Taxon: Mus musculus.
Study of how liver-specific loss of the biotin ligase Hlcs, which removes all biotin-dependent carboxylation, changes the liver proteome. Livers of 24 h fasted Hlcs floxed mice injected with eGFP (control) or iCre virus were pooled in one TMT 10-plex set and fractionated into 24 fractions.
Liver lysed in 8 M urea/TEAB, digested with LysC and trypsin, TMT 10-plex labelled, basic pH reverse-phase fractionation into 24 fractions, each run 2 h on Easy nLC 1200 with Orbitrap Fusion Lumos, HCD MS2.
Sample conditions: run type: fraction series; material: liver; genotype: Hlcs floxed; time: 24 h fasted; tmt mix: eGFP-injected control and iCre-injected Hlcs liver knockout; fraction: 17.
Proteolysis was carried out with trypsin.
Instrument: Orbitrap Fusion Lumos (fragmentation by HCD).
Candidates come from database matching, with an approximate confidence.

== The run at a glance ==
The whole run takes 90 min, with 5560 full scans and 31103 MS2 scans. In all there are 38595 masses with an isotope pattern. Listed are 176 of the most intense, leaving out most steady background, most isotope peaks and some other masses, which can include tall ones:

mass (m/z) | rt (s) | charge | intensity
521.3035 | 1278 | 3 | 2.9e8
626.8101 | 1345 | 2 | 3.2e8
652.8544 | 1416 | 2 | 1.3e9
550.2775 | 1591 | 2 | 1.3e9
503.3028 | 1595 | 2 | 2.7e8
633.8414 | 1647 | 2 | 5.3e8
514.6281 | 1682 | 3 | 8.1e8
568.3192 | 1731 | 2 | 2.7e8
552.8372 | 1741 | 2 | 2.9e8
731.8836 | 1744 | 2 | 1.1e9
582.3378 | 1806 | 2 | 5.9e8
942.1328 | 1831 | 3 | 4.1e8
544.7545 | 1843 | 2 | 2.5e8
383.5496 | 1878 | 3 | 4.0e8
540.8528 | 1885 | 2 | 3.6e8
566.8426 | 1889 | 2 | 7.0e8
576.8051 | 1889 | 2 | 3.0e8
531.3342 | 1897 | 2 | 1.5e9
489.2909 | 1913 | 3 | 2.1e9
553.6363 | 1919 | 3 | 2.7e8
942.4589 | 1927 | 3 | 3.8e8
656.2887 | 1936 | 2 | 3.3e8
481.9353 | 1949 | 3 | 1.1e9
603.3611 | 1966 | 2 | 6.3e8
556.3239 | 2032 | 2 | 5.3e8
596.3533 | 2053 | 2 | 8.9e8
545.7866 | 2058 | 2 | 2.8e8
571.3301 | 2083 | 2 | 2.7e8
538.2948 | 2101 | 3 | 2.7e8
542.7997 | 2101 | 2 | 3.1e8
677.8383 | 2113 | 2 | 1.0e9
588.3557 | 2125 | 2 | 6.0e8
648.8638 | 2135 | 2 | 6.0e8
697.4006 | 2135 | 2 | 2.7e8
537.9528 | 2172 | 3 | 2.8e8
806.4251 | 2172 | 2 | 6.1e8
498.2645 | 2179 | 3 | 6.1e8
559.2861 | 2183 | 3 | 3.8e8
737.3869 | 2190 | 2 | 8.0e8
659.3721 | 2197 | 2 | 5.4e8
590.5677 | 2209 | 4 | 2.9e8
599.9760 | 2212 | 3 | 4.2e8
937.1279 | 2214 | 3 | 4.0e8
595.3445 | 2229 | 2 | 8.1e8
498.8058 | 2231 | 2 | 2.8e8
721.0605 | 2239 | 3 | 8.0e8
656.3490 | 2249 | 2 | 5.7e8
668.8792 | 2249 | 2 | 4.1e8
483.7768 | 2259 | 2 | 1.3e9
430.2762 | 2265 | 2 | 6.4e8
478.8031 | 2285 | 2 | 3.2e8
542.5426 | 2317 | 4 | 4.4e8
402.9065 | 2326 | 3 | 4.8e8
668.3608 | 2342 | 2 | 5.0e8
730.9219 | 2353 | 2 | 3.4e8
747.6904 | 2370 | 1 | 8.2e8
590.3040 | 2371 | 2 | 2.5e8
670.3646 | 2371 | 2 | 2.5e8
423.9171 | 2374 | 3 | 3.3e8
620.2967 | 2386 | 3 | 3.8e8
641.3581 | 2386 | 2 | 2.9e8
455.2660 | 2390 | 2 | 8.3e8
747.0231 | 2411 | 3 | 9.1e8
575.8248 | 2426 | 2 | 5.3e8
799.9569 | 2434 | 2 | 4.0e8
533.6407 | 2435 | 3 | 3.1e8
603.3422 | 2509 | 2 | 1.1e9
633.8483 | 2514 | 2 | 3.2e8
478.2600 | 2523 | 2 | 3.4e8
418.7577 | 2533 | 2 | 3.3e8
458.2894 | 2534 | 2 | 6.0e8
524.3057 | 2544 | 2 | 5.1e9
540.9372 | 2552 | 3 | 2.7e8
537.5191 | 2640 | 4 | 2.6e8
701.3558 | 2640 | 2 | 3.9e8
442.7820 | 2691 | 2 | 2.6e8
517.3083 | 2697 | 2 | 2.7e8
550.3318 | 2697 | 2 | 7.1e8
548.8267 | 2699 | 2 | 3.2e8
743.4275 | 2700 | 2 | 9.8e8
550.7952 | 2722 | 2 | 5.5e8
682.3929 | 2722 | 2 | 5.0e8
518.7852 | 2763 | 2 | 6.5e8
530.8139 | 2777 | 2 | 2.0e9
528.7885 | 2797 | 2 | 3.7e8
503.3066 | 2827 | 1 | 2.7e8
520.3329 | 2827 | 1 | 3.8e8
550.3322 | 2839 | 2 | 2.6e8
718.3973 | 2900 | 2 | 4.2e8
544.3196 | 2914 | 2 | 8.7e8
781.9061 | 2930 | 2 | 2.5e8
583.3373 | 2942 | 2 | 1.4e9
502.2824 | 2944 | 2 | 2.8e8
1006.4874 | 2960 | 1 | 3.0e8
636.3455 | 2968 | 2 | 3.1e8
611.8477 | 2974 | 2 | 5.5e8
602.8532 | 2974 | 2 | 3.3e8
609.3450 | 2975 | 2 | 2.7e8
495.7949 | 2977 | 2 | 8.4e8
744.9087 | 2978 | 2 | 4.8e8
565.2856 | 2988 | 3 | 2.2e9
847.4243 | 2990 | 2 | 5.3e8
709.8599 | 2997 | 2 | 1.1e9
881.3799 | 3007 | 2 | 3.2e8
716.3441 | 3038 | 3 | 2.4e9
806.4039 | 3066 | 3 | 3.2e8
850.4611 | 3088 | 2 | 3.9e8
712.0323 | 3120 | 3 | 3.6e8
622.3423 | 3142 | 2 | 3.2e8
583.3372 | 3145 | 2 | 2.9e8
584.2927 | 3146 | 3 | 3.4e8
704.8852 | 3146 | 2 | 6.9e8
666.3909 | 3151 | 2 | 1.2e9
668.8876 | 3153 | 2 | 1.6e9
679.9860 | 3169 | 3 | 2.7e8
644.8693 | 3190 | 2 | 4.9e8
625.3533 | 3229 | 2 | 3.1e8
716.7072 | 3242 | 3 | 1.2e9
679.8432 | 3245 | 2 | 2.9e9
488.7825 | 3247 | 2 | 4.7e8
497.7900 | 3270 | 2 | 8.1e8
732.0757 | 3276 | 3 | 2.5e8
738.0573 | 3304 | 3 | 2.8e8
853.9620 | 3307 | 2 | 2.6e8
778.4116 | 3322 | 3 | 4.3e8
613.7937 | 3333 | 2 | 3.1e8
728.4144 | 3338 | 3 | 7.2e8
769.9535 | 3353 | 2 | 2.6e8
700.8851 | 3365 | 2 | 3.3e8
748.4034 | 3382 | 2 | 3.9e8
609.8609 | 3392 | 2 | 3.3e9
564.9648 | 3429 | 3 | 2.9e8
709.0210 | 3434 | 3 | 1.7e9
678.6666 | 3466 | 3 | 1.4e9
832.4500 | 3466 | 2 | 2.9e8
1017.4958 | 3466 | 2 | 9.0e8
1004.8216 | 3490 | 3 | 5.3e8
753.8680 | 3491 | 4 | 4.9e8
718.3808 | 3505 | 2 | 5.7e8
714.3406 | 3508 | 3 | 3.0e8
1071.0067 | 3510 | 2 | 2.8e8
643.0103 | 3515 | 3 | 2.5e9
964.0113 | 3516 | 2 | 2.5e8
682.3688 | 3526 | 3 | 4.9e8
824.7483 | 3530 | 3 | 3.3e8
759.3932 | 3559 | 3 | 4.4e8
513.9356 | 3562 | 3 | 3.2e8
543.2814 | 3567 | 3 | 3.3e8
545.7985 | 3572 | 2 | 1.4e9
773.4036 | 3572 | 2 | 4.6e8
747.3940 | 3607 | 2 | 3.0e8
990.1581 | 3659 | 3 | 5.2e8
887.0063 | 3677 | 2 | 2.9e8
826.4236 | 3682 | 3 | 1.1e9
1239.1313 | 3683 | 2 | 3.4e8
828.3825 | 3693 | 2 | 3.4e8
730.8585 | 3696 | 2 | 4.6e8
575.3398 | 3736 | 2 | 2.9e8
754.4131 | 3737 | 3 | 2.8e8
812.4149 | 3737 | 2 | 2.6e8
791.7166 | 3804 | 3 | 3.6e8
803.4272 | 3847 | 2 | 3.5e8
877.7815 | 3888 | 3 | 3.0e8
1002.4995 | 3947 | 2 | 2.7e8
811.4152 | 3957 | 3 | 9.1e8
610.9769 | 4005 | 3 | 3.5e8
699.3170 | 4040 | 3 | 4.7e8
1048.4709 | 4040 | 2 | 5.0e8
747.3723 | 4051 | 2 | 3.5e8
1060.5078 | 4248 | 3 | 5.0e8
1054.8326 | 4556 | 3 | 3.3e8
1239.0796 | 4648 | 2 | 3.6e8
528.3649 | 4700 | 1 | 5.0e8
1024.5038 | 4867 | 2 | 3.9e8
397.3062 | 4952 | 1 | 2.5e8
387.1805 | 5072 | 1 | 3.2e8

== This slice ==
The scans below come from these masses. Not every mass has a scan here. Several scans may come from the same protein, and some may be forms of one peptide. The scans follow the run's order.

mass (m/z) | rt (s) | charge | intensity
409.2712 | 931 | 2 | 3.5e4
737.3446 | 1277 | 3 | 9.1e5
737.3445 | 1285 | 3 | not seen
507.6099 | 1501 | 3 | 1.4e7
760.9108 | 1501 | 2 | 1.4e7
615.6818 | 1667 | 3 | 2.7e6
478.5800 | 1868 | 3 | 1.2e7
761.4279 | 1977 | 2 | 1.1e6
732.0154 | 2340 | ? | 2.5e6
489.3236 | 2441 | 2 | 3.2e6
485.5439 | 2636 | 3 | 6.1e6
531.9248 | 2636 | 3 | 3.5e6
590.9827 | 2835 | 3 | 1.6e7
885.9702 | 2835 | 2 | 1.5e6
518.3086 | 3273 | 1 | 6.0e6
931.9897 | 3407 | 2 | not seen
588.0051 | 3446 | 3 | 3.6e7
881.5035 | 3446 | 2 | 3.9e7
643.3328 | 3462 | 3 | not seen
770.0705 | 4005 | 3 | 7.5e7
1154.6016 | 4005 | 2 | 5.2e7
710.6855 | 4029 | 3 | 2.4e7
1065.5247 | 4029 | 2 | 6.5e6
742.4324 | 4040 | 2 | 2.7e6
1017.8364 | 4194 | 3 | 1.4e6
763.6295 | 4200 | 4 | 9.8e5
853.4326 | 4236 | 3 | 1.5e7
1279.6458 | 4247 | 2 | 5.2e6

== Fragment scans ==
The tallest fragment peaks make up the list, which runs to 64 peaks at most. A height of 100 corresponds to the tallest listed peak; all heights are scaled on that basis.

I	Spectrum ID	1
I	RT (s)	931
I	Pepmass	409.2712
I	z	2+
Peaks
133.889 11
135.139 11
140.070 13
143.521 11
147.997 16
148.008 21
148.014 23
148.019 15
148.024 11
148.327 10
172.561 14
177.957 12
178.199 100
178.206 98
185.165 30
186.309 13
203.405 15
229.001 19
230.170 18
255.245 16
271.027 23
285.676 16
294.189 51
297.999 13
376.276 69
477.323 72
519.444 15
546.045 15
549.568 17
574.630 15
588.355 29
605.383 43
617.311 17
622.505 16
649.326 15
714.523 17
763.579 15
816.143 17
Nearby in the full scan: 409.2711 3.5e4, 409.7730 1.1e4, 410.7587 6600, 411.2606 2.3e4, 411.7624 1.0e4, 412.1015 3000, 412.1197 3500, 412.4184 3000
Peaks accounted for: none
Suggested sequence: unassigned

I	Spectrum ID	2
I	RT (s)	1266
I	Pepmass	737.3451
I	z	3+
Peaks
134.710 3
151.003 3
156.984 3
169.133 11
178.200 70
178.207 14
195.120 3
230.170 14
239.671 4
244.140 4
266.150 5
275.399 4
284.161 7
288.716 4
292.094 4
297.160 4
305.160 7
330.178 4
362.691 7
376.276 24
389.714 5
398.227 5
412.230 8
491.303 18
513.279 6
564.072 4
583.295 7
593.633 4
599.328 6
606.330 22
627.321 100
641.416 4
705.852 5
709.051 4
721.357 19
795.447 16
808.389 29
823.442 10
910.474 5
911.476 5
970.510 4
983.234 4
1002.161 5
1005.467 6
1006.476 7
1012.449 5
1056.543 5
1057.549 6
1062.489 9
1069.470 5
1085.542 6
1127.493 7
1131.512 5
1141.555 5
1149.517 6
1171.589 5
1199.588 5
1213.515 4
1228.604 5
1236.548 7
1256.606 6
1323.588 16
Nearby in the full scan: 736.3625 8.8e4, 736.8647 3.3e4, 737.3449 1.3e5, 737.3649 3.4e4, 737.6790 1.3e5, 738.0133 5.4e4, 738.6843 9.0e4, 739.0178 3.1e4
Peaks accounted for:
230.170 cleaved tag
244.140 b2
266.150 int PVS-H2O
284.161 int PVS
292.094 int GM[Oxidation]S
305.160 b6-H2O(2+)
362.691 b7(2+)
376.276 y1
412.230 b4
491.303 y2
513.279 b5
599.328 a6
606.330 y3
627.321 b6
721.357 y4
795.447 a8
808.389 y5
823.442 b8
910.474 b9
911.476 b9 isotope
1005.467 y8-CH4SO
1006.476 y8-CH4SO isotope
1012.449 y7
1062.489 y9-CH4SO
1069.470 y8
1141.555 b12
1149.517 y10-CH4SO
1213.515 y10
1236.548 y11-CH4SO
1323.588 y12-CH4SO
Suggested sequence: RSPATNPVSSSGGGM[Oxidation]SDDDK[TMT6plex]
Confidence: 99%
Protein: Conserved oligomeric Golgi complex subunit 2 (Cog2, Q921L5)

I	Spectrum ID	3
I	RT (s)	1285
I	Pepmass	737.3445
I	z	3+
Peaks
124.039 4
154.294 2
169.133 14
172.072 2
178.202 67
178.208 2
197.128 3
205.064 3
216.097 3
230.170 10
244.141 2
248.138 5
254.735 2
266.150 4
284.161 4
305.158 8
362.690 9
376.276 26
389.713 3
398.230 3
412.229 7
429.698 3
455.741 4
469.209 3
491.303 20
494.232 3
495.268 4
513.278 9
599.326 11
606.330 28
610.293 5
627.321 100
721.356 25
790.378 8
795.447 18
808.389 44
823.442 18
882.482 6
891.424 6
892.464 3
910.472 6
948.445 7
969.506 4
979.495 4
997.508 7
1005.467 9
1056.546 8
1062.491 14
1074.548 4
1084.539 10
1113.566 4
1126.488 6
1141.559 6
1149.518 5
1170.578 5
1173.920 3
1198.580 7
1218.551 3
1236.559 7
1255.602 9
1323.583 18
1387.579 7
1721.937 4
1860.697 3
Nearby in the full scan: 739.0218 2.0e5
The same precursor as scan 2 and at about the same time. The peaks in common include that scan's b8, b9, b12, y1, y2, y3, y4 and y5.
Peaks accounted for:
169.133 int PV-CO
172.072 int GGG
197.128 int PV
205.064 int GM[Oxidation]
216.097 int TN
230.170 cleaved tag
244.141 b2
248.138 b5-H2O(2+)
266.150 int PVS-H2O
284.161 int PVS
305.158 b6-H2O(2+)
362.690 b7(2+)
376.276 y1
412.229 b4
455.741 b9(2+)
469.209 y6-H2O(2+)
491.303 y2
495.268 b5-H2O
513.278 b5
599.326 a6
606.330 y3
610.293 b6-NH3
627.321 b6
721.356 y4
790.378 y5-H2O
795.447 a8
808.389 y5
823.442 b8
882.482 a9
891.424 y6-CH4SO
892.464 b9-H2O
910.472 b9
948.445 y7-CH4SO
969.506 a10
979.495 b10-H2O
997.508 b10
1005.467 y8-CH4SO
1056.546 a11
1062.491 y9-CH4SO
1084.539 b11
1113.566 a12
1126.488 y9
1141.559 b12
1149.518 y10-CH4SO
1170.578 a13
1198.580 b13
1236.559 y11-CH4SO
1255.602 b14
1323.583 y12-CH4SO
1387.579 y12
Suggested sequence: RSPATNPVSSSGGGM[Oxidation]SDDDK[TMT6plex]
Confidence: 99%
Protein: Conserved oligomeric Golgi complex subunit 2 (Cog2, Q921L5)

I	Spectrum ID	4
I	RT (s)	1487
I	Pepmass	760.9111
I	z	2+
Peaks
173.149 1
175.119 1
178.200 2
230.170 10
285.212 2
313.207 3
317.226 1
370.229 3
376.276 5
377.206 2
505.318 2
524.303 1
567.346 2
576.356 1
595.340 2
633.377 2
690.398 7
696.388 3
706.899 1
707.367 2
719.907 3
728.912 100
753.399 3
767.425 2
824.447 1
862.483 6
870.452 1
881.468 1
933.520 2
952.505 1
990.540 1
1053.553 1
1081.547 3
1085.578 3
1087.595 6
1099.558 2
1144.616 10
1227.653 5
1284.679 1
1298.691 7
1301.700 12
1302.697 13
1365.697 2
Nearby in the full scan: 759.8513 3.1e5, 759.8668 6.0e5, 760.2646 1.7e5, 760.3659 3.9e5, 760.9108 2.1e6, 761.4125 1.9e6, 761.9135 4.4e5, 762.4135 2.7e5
Peaks accounted for:
230.170 cleaved tag
370.229 b2-CH4SO
376.276 y1
377.206 b1
505.318 y2
524.303 b4-CH4SO
576.356 y3
595.340 b5-CH4SO
633.377 y4
690.398 y5
696.388 b6-CH4SO
728.912 parent-CH4SO(2+)
767.425 b7-CH4SO
824.447 b8-CH4SO
862.483 y7
881.468 b9-CH4SO
933.520 y8
952.505 b10-CH4SO
990.540 y9
1081.547 b11-CH4SO
1087.595 y10
1144.616 y11
Suggested sequence: [TMT6plex]-M[Oxidation]GPGATAGGAEK[TMT6plex]
Confidence: 99%
Protein: Ras-related protein Rab-1A (Rab1a, P62821)

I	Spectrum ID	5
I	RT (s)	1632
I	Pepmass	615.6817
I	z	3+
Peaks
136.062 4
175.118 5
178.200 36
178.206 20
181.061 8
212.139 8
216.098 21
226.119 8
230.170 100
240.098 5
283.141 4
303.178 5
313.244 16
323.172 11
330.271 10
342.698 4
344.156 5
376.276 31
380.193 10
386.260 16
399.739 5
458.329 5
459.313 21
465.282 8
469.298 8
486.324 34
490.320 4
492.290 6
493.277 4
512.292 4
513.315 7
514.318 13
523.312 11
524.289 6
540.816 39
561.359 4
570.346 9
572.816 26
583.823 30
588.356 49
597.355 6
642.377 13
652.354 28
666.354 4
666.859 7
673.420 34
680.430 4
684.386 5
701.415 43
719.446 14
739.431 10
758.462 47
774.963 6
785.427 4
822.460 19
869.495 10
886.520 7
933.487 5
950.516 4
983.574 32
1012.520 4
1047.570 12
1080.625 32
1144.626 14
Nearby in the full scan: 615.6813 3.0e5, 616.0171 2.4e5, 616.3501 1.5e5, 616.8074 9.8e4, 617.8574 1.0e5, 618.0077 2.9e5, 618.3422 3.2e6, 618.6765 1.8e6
Peaks accounted for:
216.098 b2
230.170 cleaved tag
283.141 int PQG
323.172 int PPQ
342.698 b4-NH3(2+)
344.156 b3
376.276 y1
380.193 int PPQG
399.739 b5(2+)
459.313 y2-CH4SO
492.290 y7-CH4SO(2+)
493.277 int PPQGI
512.292 b7(2+)
523.312 y2
524.289 y7(2+)
540.816 y8-CH4SO(2+)
572.816 y8(2+)
588.356 y3-CH4SO
652.354 y3
673.420 a4
680.430 int QK[TMT6plex]PP
684.386 b4-NH3
701.415 b4
758.462 y5-CH4SO
822.460 y5
886.520 y6-CH4SO
933.487 y6-NH3
950.516 y6
983.574 y7-CH4SO
1047.570 y7
1080.625 y8-CH4SO
1144.626 y8
Suggested sequence: SQQK[TMT6plex]PPQGIEM[Oxidation]K[TMT6plex]
Confidence: 99%
Protein: Phosphoacetylglucosamine mutase (Pgm3, Q9CYR6)

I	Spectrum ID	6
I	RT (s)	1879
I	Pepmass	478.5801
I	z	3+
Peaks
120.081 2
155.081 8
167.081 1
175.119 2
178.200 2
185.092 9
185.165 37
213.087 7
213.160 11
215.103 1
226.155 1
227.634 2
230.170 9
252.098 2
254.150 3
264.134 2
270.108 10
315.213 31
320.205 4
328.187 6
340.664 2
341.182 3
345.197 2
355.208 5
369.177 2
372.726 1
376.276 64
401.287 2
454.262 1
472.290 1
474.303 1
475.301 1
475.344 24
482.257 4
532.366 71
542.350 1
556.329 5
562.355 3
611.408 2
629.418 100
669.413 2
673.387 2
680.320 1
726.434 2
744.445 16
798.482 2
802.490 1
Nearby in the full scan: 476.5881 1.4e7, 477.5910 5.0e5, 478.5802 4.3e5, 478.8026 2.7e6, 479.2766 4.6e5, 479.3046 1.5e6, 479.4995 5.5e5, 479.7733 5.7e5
Peaks accounted for:
230.170 cleaved tag
345.197 b1
376.276 y1
454.262 a2
482.257 b2
562.355 y2
673.387 y3-NH3
680.320 b4-CH4SO
Suggested sequence: [TMT6plex]-DHM[Oxidation]DQWK[TMT6plex]
Confidence: 98%
Protein: Sterol 26-hydroxylase, mitochondrial (Cyp27a1, Q9DBG1)

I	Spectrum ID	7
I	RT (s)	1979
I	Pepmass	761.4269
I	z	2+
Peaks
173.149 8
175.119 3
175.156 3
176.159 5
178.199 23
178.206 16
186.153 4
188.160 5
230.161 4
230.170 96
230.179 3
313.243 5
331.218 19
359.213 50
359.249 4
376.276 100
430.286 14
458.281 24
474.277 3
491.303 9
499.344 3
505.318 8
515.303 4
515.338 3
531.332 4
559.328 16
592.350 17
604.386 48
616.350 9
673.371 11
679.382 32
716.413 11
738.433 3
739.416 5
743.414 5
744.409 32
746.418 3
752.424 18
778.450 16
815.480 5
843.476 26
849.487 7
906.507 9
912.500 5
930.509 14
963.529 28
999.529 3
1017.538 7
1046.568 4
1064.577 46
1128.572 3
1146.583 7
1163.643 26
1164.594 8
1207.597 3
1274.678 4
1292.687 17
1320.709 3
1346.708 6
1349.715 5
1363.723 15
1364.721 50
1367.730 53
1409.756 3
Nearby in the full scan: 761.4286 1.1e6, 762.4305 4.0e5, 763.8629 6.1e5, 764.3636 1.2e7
Peaks accounted for:
230.170 cleaved tag
331.218 a1
359.213 b1
359.249 y1-NH3
376.276 y1
430.286 a2
458.281 b2
505.318 y2
531.332 a3
559.328 b3
592.350 y3
616.350 b4
673.371 b5
679.382 y4
716.413 a6
744.409 b6
752.424 parent-H2O(2+)
778.450 y5
815.480 a7
843.476 b7
849.487 y6
906.507 y7
912.500 b8-H2O
930.509 b8
963.529 y8
999.529 b9-H2O
1017.538 b9
1046.568 y9-H2O
1064.577 y9
1128.572 b10-H2O
1146.583 b10
1163.643 y10
Suggested sequence: [TMT6plex]-EVTGGAVSSEK[TMT6plex]
Confidence: 99%
Protein: Conserved oligomeric Golgi complex subunit 2 (Cog2, Q921L5)

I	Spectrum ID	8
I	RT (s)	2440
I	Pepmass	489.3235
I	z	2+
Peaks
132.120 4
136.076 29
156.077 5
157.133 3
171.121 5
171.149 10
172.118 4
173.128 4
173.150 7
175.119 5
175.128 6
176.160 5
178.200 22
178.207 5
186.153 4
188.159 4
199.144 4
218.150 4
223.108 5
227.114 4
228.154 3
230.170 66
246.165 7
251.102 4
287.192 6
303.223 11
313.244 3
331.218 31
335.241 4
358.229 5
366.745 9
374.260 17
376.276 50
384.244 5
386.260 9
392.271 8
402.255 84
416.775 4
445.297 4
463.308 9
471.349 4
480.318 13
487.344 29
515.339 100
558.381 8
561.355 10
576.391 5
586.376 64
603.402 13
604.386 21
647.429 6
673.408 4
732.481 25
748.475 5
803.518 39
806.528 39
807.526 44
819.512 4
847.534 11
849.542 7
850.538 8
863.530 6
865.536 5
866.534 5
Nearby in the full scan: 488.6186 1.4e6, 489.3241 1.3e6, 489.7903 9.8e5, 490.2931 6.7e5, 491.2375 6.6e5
Peaks accounted for: none
Suggested sequence: no reliable match

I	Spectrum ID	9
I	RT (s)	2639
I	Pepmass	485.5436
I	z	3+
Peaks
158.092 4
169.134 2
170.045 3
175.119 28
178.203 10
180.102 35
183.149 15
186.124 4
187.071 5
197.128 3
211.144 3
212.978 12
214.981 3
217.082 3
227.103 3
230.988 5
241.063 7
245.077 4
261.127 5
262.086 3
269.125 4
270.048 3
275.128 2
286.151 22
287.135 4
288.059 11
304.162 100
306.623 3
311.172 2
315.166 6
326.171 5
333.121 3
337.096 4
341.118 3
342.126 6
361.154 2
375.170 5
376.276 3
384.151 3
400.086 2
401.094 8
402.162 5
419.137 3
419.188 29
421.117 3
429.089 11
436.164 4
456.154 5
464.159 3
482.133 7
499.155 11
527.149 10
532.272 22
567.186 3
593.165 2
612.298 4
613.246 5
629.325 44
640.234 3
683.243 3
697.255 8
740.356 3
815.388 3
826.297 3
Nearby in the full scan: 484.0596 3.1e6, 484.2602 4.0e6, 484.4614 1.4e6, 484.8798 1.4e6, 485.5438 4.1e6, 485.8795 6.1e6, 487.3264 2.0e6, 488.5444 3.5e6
Peaks accounted for: none
Suggested sequence: no peptide assigned

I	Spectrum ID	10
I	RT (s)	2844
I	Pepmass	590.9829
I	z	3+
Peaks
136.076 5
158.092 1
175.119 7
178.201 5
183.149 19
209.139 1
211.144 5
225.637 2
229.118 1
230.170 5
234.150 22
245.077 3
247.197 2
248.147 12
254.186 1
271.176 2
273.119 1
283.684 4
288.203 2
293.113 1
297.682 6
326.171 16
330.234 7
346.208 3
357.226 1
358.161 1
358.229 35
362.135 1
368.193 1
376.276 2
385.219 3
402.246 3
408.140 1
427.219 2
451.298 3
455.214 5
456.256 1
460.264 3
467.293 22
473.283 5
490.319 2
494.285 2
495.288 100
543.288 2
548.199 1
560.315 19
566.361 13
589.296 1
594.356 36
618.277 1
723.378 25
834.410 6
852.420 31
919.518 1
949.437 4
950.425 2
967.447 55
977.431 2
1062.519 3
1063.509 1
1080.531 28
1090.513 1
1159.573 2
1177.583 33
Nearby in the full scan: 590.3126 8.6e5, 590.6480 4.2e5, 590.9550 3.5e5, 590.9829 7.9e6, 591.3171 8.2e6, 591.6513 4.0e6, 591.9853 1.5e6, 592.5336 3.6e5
Peaks accounted for:
136.076 immonium Y
158.092 y1-NH3
175.119 y1
183.149 int PL-CO
211.144 int PL
229.118 int LD
230.170 cleaved tag
245.077 int DE
248.147 b2(2+)
271.176 y2-NH3
273.119 int SAN
288.203 y2
293.113 int EY
297.682 b3(2+)
326.171 int PLD
330.234 a1
346.208 b4(2+)
358.161 int LDE
358.229 b1
385.219 y3-NH3
402.246 y3
408.140 int DEY
455.214 int PLDE
456.256 y4-NH3
460.264 b6(2+)
467.293 a2
473.283 y4
495.288 b2
543.288 y5-NH3
560.315 y5
566.361 a3
589.296 y10(2+)
594.356 b3
618.277 int PLDEY
723.378 y6
834.410 y7-H2O
852.420 y7
919.518 b6
949.437 y8-H2O
950.425 y8-NH3
967.447 y8
1062.519 y9-H2O
1063.509 y9-NH3
1080.531 y9
1159.573 y10-H2O
1177.583 y10
Suggested sequence: [TMT6plex]-QHVPLDEYSANLR
Confidence: 99%
Protein: Isoamyl acetate-hydrolyzing esterase 1 homolog (Iah1, Q9DB29)

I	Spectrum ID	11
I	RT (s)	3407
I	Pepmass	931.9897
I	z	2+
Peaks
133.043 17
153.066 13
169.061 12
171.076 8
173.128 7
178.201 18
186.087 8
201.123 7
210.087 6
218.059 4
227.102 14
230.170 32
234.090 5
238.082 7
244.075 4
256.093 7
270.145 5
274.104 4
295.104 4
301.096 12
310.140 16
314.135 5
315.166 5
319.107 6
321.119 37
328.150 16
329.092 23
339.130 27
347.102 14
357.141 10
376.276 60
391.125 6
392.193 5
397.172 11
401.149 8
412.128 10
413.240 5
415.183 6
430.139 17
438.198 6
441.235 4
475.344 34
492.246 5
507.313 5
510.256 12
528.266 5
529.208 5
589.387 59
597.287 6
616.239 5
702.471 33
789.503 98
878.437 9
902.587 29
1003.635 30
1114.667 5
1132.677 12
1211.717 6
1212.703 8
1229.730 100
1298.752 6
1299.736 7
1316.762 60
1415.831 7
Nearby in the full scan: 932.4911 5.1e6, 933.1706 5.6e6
Peaks accounted for:
133.043 immonium C(cam)
169.061 b2-H2O
173.128 int TV-CO
201.123 int TV
218.059 int GC[Carbamidomethyl]
227.102 int PE
230.170 cleaved tag
310.140 int PET-H2O
314.135 int SPE
315.166 int SLN
319.107 a3
328.150 int PET
329.092 b3-H2O
347.102 b3
376.276 y1
415.183 int SPET
430.139 b4-H2O
441.235 int PETI
475.344 y2
528.266 int PETIS
529.208 b5-H2O
589.387 y3
616.239 b6-H2O
702.471 y4
789.503 y5
902.587 y6
1003.635 y7
1114.667 y8-H2O
1132.677 y8
1211.717 y9-H2O
1212.703 y9-NH3
1229.730 y9
1298.752 y10-H2O
1299.736 y10-NH3
1316.762 y10
1415.831 y11
Suggested sequence: EGC[Carbamidomethyl]TVSPETISLNVK[TMT6plex]
Confidence: 99%
Protein: Dynamin-like GTPase OPA1, mitochondrial (Opa1, P58281)

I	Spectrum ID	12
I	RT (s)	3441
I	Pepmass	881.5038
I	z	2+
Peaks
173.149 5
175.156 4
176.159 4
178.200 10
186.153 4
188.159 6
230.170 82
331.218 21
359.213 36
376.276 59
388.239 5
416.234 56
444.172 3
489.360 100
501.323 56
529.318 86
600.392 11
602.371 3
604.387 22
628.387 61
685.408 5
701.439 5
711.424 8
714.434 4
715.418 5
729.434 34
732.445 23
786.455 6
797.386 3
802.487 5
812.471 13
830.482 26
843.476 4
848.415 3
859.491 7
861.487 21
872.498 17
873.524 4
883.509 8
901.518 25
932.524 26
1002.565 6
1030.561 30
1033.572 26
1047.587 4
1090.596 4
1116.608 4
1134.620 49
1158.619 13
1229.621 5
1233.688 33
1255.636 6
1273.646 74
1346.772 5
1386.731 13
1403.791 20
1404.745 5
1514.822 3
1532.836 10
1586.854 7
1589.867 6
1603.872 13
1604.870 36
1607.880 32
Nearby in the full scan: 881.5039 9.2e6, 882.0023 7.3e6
Peaks accounted for:
230.170 cleaved tag
331.218 a1
359.213 b1
376.276 y1
388.239 a2
416.234 b2
444.172 int AEQD
489.360 y2
501.323 a3
529.318 b3
600.392 a4
604.387 y3
628.387 b4
701.439 a5
711.424 b5-H2O
714.434 y4-H2O
715.418 y4-NH3
729.434 b5
732.445 y4
802.487 a6
812.471 b6-H2O
830.482 b6
843.476 y5-H2O
861.487 y5
872.498 parent-H2O(2+)
873.524 a7
883.509 b7-H2O
901.518 b7
932.524 y6
1002.565 a8
1030.561 b8
1033.572 y7
1116.608 y8-H2O
1134.620 y8
1158.619 b9
1233.688 y9
1255.636 b10-H2O
1273.646 b10
1346.772 y10
1386.731 b11
1403.791 y11
Suggested sequence: [TMT6plex]-EGIVTTAEQDIK[TMT6plex]
Confidence: 99%
Protein: Heat shock protein 75 kDa, mitochondrial (Trap1, Q9CQN1)

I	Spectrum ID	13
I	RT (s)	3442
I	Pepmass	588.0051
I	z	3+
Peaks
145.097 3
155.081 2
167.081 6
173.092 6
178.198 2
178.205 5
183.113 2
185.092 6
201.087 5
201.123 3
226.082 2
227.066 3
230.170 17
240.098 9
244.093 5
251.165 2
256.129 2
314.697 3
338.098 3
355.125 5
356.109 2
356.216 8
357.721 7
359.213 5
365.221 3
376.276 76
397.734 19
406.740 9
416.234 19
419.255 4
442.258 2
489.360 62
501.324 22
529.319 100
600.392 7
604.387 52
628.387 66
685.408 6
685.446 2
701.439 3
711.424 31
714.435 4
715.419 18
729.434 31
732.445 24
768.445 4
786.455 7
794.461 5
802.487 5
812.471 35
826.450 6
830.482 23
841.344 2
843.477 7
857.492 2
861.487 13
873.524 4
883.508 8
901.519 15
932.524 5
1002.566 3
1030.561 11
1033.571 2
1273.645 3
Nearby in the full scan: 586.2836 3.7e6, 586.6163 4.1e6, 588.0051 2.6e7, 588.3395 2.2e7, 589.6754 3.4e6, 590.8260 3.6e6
Same neutral mass as scan 12, in a different charge state and at about the same time. Shared peaks include that scan's b10, y1, y2, y3, y4, y5, y6 and y7.
Peaks accounted for:
145.097 int TA-CO
155.081 int TA-H2O
173.092 int TA
183.113 int VT-H2O
201.087 int AE
201.123 int VT
230.170 cleaved tag
244.093 int QD
357.721 y4-H2O(2+)
359.213 b1
376.276 y1
416.234 b2
489.360 y2
501.324 a3
529.319 b3
600.392 a4
604.387 y3
628.387 b4
701.439 a5
711.424 b5-H2O
714.435 y4-H2O
715.419 y4-NH3
729.434 b5
732.445 y4
802.487 a6
812.471 b6-H2O
830.482 b6
843.477 y5-H2O
861.487 y5
873.524 a7
883.508 b7-H2O
901.519 b7
932.524 y6
1002.566 a8
1030.561 b8
1033.571 y7
1273.645 b10
Suggested sequence: [TMT6plex]-EGIVTTAEQDIK[TMT6plex]
Confidence: 99%
Protein: Heat shock protein 75 kDa, mitochondrial (Trap1, Q9CQN1)

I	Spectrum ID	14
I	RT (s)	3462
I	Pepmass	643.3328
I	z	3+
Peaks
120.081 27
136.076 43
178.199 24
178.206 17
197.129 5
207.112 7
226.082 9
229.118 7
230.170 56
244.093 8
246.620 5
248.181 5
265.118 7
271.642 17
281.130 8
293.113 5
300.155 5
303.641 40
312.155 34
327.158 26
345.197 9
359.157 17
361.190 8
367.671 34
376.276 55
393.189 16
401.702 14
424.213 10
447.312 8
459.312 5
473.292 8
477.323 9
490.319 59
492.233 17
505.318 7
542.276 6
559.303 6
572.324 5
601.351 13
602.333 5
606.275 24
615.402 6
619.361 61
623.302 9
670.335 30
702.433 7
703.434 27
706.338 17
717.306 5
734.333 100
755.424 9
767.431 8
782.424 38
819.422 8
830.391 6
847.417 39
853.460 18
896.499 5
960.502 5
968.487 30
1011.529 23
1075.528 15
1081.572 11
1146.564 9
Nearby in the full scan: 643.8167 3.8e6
Peaks accounted for:
136.076 immonium Y
226.082 int EN-H2O
229.118 int LD
230.170 cleaved tag
244.093 int EN
265.118 int YE-CO
293.113 int YE
300.155 int LDA
345.197 b1
376.276 y1
473.292 y2-NH3
490.319 y2
492.233 b2
542.276 b3-CH4SO
601.351 y3-H2O
602.333 y3-NH3
606.275 b3
619.361 y3
670.335 b4-CH4SO
706.338 a4
717.306 b4-NH3
734.333 b4
782.424 y4
819.422 a5
830.391 b5-NH3
847.417 b5
853.460 y5
896.499 b6-CH4SO
960.502 b6
968.487 y6
1011.529 b7-CH4SO
1075.528 b7
1081.572 y7
1146.564 b8
Suggested sequence: [TMT6plex]-DM[Oxidation]NQILDAYENK[TMT6plex]
Confidence: 99%
Protein: Tryptophan--tRNA ligase, cytoplasmic (Wars1, P32921)

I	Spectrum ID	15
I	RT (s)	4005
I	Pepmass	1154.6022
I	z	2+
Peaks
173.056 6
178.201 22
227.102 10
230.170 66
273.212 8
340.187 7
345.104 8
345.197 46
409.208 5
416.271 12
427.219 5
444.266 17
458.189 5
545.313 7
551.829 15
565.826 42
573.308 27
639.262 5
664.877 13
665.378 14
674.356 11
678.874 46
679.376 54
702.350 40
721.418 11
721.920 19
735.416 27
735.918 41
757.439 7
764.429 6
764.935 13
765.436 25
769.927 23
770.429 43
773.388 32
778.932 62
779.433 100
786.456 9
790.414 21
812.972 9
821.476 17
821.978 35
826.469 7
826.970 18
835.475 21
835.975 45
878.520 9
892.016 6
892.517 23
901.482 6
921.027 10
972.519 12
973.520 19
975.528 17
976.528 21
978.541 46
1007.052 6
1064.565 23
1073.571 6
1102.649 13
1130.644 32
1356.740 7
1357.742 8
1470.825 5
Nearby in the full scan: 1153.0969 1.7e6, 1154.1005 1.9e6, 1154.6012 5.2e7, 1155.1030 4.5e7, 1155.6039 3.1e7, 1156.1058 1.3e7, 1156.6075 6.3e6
Peaks accounted for:
230.170 cleaved tag
340.187 int PEL
345.104 int GDGD
345.197 b1
416.271 a2
427.219 int PELS
444.266 b2
545.313 a3
573.308 b3
639.262 y6
674.356 a4
678.874 b8(2+)
679.376 b8(2+) isotope
702.350 b4
735.416 b9(2+)
735.918 b9(2+) isotope
769.927 b10-H2O(2+)
773.388 b5
778.932 b10(2+)
779.433 b10(2+) isotope
826.469 b11-H2O(2+)
835.475 b11(2+)
892.016 b12(2+)
1102.649 a6
1130.644 b6
1356.740 b8
1357.742 b8 isotope
Suggested sequence: [TMT6plex]-DVEEAK[TMT6plex]PELSLLGDGDY
Confidence: 99%
Protein: Isoamyl acetate-hydrolyzing esterase 1 homolog (Iah1, Q9DB29)

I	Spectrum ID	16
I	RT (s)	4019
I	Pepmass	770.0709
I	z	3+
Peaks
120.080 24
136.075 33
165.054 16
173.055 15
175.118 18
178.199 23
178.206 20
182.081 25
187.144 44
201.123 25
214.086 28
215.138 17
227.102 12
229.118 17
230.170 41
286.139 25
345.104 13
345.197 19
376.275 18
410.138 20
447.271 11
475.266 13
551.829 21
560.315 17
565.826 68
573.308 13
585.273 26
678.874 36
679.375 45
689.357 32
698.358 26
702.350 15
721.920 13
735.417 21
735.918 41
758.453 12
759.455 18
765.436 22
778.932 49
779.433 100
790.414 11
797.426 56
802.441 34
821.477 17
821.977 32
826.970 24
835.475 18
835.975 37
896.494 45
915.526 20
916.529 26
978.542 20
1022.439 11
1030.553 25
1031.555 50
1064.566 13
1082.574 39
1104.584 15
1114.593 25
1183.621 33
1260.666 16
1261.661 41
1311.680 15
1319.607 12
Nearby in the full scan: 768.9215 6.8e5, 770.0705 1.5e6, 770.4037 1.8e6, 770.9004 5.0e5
Same neutral mass as scan 15, at another charge and at about the same time. The peaks in common include that scan's b1, b3, b4, b8(2+), b9(2+), b10(2+) and b11(2+).
Peaks accounted for:
136.075 immonium Y
182.081 y1
230.170 cleaved tag
345.197 b1
565.826 b6(2+)
573.308 b3
678.874 b8(2+)
679.375 b8(2+) isotope
702.350 b4
735.417 b9(2+)
778.932 b10(2+)
835.475 b11(2+)
Suggested sequence: [TMT6plex]-DVEEAK[TMT6plex]PELSLLGDGDY
Confidence: 99%
Protein: Isoamyl acetate-hydrolyzing esterase 1 homolog (Iah1, Q9DB29)

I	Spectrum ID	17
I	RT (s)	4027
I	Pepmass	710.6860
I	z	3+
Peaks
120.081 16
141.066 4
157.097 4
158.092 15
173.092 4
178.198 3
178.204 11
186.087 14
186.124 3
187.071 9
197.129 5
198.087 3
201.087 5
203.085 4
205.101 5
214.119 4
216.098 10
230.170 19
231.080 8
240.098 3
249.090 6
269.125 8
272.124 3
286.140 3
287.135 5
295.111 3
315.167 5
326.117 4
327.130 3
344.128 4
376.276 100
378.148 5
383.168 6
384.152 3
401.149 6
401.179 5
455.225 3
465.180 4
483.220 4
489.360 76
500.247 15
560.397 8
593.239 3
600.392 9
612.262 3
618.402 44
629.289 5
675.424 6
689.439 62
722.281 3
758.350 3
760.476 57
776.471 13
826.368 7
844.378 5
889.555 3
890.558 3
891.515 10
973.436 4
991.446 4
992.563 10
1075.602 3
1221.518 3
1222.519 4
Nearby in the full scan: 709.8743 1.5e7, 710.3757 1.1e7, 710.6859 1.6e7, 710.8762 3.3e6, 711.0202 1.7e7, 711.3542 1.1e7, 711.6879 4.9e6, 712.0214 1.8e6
Peaks accounted for:
120.081 immonium F
158.092 a2
173.092 int AT
186.087 b2
186.124 int NV-CO
198.087 int TN-H2O
201.087 int AE
203.085 int MA
214.119 int NV
216.098 int TN
230.170 cleaved tag
231.080 int M[Oxidation]T-H2O
249.090 int M[Oxidation]T
269.125 b3-H2O
272.124 int AAE
287.135 b3
295.111 int FM[Oxidation]
315.167 int TNV
376.276 y1
383.168 b4-H2O
384.152 b4-NH3
401.179 b4
483.220 b5-NH3
489.360 y2
500.247 b5
600.392 y3-H2O
612.262 b6-NH3
618.402 y3
629.289 b6
689.439 y4
760.476 y5
826.368 b8-H2O
844.378 b8
891.515 y6
973.436 b9-H2O
991.446 b9
992.563 y7
1075.602 y8-CH4SO
1221.518 b11-H2O
1222.519 b11-H2O isotope
Suggested sequence: NATNVEQSFM[Oxidation]TMAAEIK[TMT6plex]
Confidence: 99%
Protein: Ras-related protein Rab-1A (Rab1a, P62821)

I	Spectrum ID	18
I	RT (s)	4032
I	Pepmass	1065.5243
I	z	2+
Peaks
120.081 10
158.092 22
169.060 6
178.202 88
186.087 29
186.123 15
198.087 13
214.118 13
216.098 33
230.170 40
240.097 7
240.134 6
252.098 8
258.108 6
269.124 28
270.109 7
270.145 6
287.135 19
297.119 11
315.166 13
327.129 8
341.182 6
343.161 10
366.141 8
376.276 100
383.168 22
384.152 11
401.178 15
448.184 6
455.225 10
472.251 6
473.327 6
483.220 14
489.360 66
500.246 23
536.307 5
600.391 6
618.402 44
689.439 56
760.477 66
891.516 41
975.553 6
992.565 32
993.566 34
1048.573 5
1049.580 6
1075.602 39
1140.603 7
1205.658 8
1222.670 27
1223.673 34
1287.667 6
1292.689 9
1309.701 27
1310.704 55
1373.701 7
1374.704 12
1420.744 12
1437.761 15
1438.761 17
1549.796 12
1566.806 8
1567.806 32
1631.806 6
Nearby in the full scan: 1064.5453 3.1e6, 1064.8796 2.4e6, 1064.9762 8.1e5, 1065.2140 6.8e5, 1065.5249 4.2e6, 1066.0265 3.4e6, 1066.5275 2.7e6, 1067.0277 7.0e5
The same neutral mass as scan 17, in a different charge state and at about the same time. Shared peaks include scan 17's b5, y1, y2, y3, y4, y5, y6 and y7.
Peaks accounted for:
120.081 immonium F
158.092 a2
169.060 b2-NH3
186.087 b2
186.123 int NV-CO
198.087 int TN-H2O
214.118 int NV
216.098 int TN
230.170 cleaved tag
240.097 int EQ-H2O
258.108 int EQ
269.124 b3-H2O
270.109 b3-NH3
287.135 b3
315.166 int TNV
343.161 int NVE
376.276 y1
383.168 b4-H2O
384.152 b4-NH3
401.178 b4
472.251 a5
483.220 b5-NH3
489.360 y2
500.246 b5
600.391 y3-H2O
618.402 y3
689.439 y4
760.477 y5
891.516 y6
992.565 y7
993.566 y7 isotope
1075.602 y8-CH4SO
1222.670 y9-CH4SO
1223.673 y9-CH4SO isotope
1309.701 y10-CH4SO
1373.701 y10
1374.704 y10 isotope
1437.761 y11-CH4SO
1438.761 y11-CH4SO isotope
1566.806 y12-CH4SO
Suggested sequence: NATNVEQSFM[Oxidation]TMAAEIK[TMT6plex]
Confidence: 99%
Protein: Ras-related protein Rab-1A (Rab1a, P62821)

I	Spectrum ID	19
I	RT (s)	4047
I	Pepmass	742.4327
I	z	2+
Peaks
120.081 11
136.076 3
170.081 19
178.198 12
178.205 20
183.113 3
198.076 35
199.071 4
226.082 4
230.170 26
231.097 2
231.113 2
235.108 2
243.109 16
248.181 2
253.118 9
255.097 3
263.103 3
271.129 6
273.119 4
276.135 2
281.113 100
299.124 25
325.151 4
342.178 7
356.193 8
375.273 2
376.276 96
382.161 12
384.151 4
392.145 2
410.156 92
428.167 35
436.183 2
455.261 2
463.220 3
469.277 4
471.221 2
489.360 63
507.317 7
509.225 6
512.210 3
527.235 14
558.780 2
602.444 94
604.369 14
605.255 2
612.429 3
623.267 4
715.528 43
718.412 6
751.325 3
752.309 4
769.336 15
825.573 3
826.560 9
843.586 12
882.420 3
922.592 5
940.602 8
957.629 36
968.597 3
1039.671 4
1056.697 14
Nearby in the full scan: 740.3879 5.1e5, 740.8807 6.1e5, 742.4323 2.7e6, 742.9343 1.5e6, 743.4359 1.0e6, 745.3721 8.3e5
Peaks accounted for:
136.076 immonium Y
230.170 cleaved tag
376.276 y1
489.360 y2
602.444 y3
715.528 y4
751.325 b4-H2O
769.336 b4
882.420 b5
Suggested sequence: [TMT6plex]-C[Carbamidomethyl]YESLILK[TMT6plex]
Confidence: 30%
Protein: Lysine-specific demethylase 6A (Kdm6a, O70546), if the peptide is right

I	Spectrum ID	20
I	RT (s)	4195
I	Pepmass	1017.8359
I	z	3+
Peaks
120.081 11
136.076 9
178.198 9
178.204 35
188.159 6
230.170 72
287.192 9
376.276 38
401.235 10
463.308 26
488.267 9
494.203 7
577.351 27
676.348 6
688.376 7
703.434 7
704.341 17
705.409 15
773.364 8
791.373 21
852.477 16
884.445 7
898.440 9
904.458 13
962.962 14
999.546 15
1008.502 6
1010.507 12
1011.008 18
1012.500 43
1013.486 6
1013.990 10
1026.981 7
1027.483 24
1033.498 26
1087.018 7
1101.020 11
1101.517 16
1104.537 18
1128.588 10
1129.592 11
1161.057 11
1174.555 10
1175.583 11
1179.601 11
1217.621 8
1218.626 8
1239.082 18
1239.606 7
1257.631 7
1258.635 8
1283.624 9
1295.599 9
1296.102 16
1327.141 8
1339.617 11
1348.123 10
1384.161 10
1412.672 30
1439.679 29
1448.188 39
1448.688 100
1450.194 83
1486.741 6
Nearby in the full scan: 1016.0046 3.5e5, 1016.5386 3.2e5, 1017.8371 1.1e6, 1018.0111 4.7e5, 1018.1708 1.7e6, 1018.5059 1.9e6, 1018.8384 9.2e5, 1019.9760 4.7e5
Peaks accounted for:
120.081 immonium F
136.076 immonium Y
230.170 cleaved tag
287.192 b1
376.276 y1
401.235 b2
463.308 y2
488.267 b3
577.351 y3
676.348 a5
688.376 y4-NH3
704.341 b5
705.409 y4
773.364 b6-H2O
791.373 b6
852.477 y5
904.458 b7
999.546 y6
1026.981 b16(2+)
1033.498 b8
1104.537 b9
1128.588 y7
1129.592 y7 isotope
1217.621 b10
1218.626 b10 isotope
1257.631 y8
1258.635 y8 isotope
Suggested sequence: [TMT6plex]-GNSSESIEAIREYEEEFFQNSK[TMT6plex]
Confidence: 99%
Protein: Dynamin-like GTPase OPA1, mitochondrial (Opa1, P58281)

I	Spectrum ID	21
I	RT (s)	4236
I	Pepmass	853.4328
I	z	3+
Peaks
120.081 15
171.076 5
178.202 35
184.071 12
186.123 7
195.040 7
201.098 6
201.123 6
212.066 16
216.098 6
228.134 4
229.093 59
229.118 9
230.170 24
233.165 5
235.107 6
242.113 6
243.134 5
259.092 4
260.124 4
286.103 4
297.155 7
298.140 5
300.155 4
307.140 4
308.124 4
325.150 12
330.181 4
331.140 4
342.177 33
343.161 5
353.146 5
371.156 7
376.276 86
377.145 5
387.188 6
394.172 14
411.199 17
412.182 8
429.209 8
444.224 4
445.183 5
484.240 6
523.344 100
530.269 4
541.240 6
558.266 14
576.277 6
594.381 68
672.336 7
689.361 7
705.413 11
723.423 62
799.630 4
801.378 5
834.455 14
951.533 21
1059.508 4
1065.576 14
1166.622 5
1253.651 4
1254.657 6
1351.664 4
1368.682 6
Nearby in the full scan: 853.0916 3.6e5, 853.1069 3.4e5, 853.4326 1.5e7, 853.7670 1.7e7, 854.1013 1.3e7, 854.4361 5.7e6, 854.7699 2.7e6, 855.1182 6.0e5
Peaks accounted for:
120.081 immonium F
201.098 a2
201.123 int LS
212.066 b2-NH3
216.098 int TN
228.134 int NL
229.093 b2
229.118 int LD
230.170 cleaved tag
235.107 int SF
242.113 int TSA-H2O
243.134 int IE
259.092 int EE
260.124 int TSA
300.155 int ALD
325.150 b3-NH3
342.177 b3
343.161 int NVE
376.276 y1
387.188 int SALD
411.199 b4-H2O
412.182 b4-NH3
429.209 b4
523.344 y2
558.266 b5-H2O
576.277 b5
594.381 y3
672.336 b6-NH3
689.361 b6
705.413 y4-H2O
723.423 y4
801.378 b7-NH3
834.455 y5-H2O
951.533 y6
1059.508 b10-H2O
1065.576 y7
1166.622 y8
1253.651 y9
1351.664 y10-NH3
1368.682 y10
Suggested sequence: NNLSFIETSALDSTNVEEAFK[TMT6plex]
Confidence: 99%
Protein: Ras-related protein Rab-11B (Rab11b, P46638)

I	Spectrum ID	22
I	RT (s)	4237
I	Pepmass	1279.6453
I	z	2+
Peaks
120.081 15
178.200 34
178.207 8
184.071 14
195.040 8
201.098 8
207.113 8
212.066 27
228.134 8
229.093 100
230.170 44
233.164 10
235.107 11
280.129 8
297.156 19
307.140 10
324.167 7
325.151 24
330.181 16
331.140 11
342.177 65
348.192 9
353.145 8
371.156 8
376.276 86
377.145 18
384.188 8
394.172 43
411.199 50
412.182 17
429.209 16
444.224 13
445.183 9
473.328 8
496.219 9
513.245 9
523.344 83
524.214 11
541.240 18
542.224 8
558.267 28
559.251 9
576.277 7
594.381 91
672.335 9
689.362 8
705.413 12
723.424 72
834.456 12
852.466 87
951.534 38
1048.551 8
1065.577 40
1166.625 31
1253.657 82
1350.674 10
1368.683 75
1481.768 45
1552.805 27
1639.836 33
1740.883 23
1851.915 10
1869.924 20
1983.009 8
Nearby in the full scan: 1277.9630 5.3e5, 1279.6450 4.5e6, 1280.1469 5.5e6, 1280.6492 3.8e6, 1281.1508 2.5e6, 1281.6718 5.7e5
The same neutral mass as scan 21, in a different charge state and at about the same time. Recurring here: scan 21's y2, y3, y4, y6, y7, y8, y9 and y10.
Peaks accounted for:
120.081 immonium F
201.098 a2
207.113 int SF-CO
212.066 b2-NH3
228.134 int NL
229.093 b2
230.170 cleaved tag
235.107 int SF
324.167 b3-H2O
325.151 b3-NH3
330.181 int LSF-H2O
342.177 b3
348.192 int LSF
376.276 y1
411.199 b4-H2O
412.182 b4-NH3
429.209 b4
523.344 y2
558.267 b5-H2O
559.251 b5-NH3
576.277 b5
594.381 y3
672.335 b6-NH3
689.362 b6
705.413 y4-H2O
723.424 y4
834.456 y5-H2O
852.466 y5
951.534 y6
1048.551 y7-NH3
1065.577 y7
1166.625 y8
1253.657 y9
1350.674 y10-H2O
1368.683 y10
1481.768 y11
1552.805 y12
1639.836 y13
1740.883 y14
1851.915 y15-H2O
1869.924 y15
1983.009 y16
Suggested sequence: NNLSFIETSALDSTNVEEAFK[TMT6plex]
Confidence: 99%
Protein: Ras-related protein Rab-11B (Rab11b, P46638)

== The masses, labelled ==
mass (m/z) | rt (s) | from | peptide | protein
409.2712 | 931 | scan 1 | unknown | -
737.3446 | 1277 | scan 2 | RSPATNPVSSSGGGM[Oxidation]SDDDK[TMT6plex] | Cog2
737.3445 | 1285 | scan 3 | RSPATNPVSSSGGGM[Oxidation]SDDDK[TMT6plex] | Cog2
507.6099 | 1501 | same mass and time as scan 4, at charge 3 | [TMT6plex]-M[Oxidation]GPGATAGGAEK[TMT6plex] | Rab1a
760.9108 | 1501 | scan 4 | [TMT6plex]-M[Oxidation]GPGATAGGAEK[TMT6plex] | Rab1a
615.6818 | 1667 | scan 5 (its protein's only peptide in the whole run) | SQQK[TMT6plex]PPQGIEM[Oxidation]K[TMT6plex] | Pgm3 (rests on one peptide)
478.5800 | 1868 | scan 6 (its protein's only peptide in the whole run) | [TMT6plex]-DHM[Oxidation]DQWK[TMT6plex] | Cyp27a1 (rests on one peptide)
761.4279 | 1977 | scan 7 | [TMT6plex]-EVTGGAVSSEK[TMT6plex] | Cog2
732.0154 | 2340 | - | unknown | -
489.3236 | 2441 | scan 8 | unknown | -
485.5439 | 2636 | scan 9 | unknown | -
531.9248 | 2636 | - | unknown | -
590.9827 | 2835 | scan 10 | [TMT6plex]-QHVPLDEYSANLR | Iah1
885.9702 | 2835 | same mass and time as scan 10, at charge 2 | [TMT6plex]-QHVPLDEYSANLR | Iah1
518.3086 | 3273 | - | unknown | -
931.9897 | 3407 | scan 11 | EGC[Carbamidomethyl]TVSPETISLNVK[TMT6plex] | Opa1
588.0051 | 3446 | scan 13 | [TMT6plex]-EGIVTTAEQDIK[TMT6plex] | Trap1
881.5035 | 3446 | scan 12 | [TMT6plex]-EGIVTTAEQDIK[TMT6plex] | Trap1
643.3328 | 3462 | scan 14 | [TMT6plex]-DM[Oxidation]NQILDAYENK[TMT6plex] | Wars1
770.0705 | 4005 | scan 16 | [TMT6plex]-DVEEAK[TMT6plex]PELSLLGDGDY | Iah1
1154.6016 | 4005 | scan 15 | [TMT6plex]-DVEEAK[TMT6plex]PELSLLGDGDY | Iah1
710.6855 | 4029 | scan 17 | NATNVEQSFM[Oxidation]TMAAEIK[TMT6plex] | Rab1a
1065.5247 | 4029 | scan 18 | NATNVEQSFM[Oxidation]TMAAEIK[TMT6plex] | Rab1a
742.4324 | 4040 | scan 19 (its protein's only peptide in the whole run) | [TMT6plex]-C[Carbamidomethyl]YESLILK[TMT6plex] (only a guess) | Kdm6a, if the peptide is right (rests on one peptide)
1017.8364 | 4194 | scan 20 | [TMT6plex]-GNSSESIEAIREYEEEFFQNSK[TMT6plex] | Opa1
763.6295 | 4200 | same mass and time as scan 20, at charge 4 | [TMT6plex]-GNSSESIEAIREYEEEFFQNSK[TMT6plex] | Opa1
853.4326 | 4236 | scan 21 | NNLSFIETSALDSTNVEEAFK[TMT6plex] | Rab11b
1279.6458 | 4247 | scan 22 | NNLSFIETSALDSTNVEEAFK[TMT6plex] | Rab11b

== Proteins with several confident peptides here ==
- Scans 2, 3 and 7: 2 peptides of Conserved oligomeric Golgi complex subunit 2 (Cog2, Q921L5). These scans cover residues 292-302 and 664-683 of its 731 residues.
- Scans 4, 17 and 18: 2 peptides of Ras-related protein Rab-1A (Rab1a, P62821). These scans cover residues 157-173 and 176-187 of its 205 residues.
- Scans 10, 15 and 16: 2 peptides of Isoamyl acetate-hydrolyzing esterase 1 homolog (Iah1, Q9DB29). These scans cover residues 100-112 and 233-249 of its 249 residues.
- Scans 11 and 20: 2 peptides of Dynamin-like GTPase OPA1, mitochondrial (Opa1, P58281). These scans cover residues 373-387 and 506-527 of its 960 residues.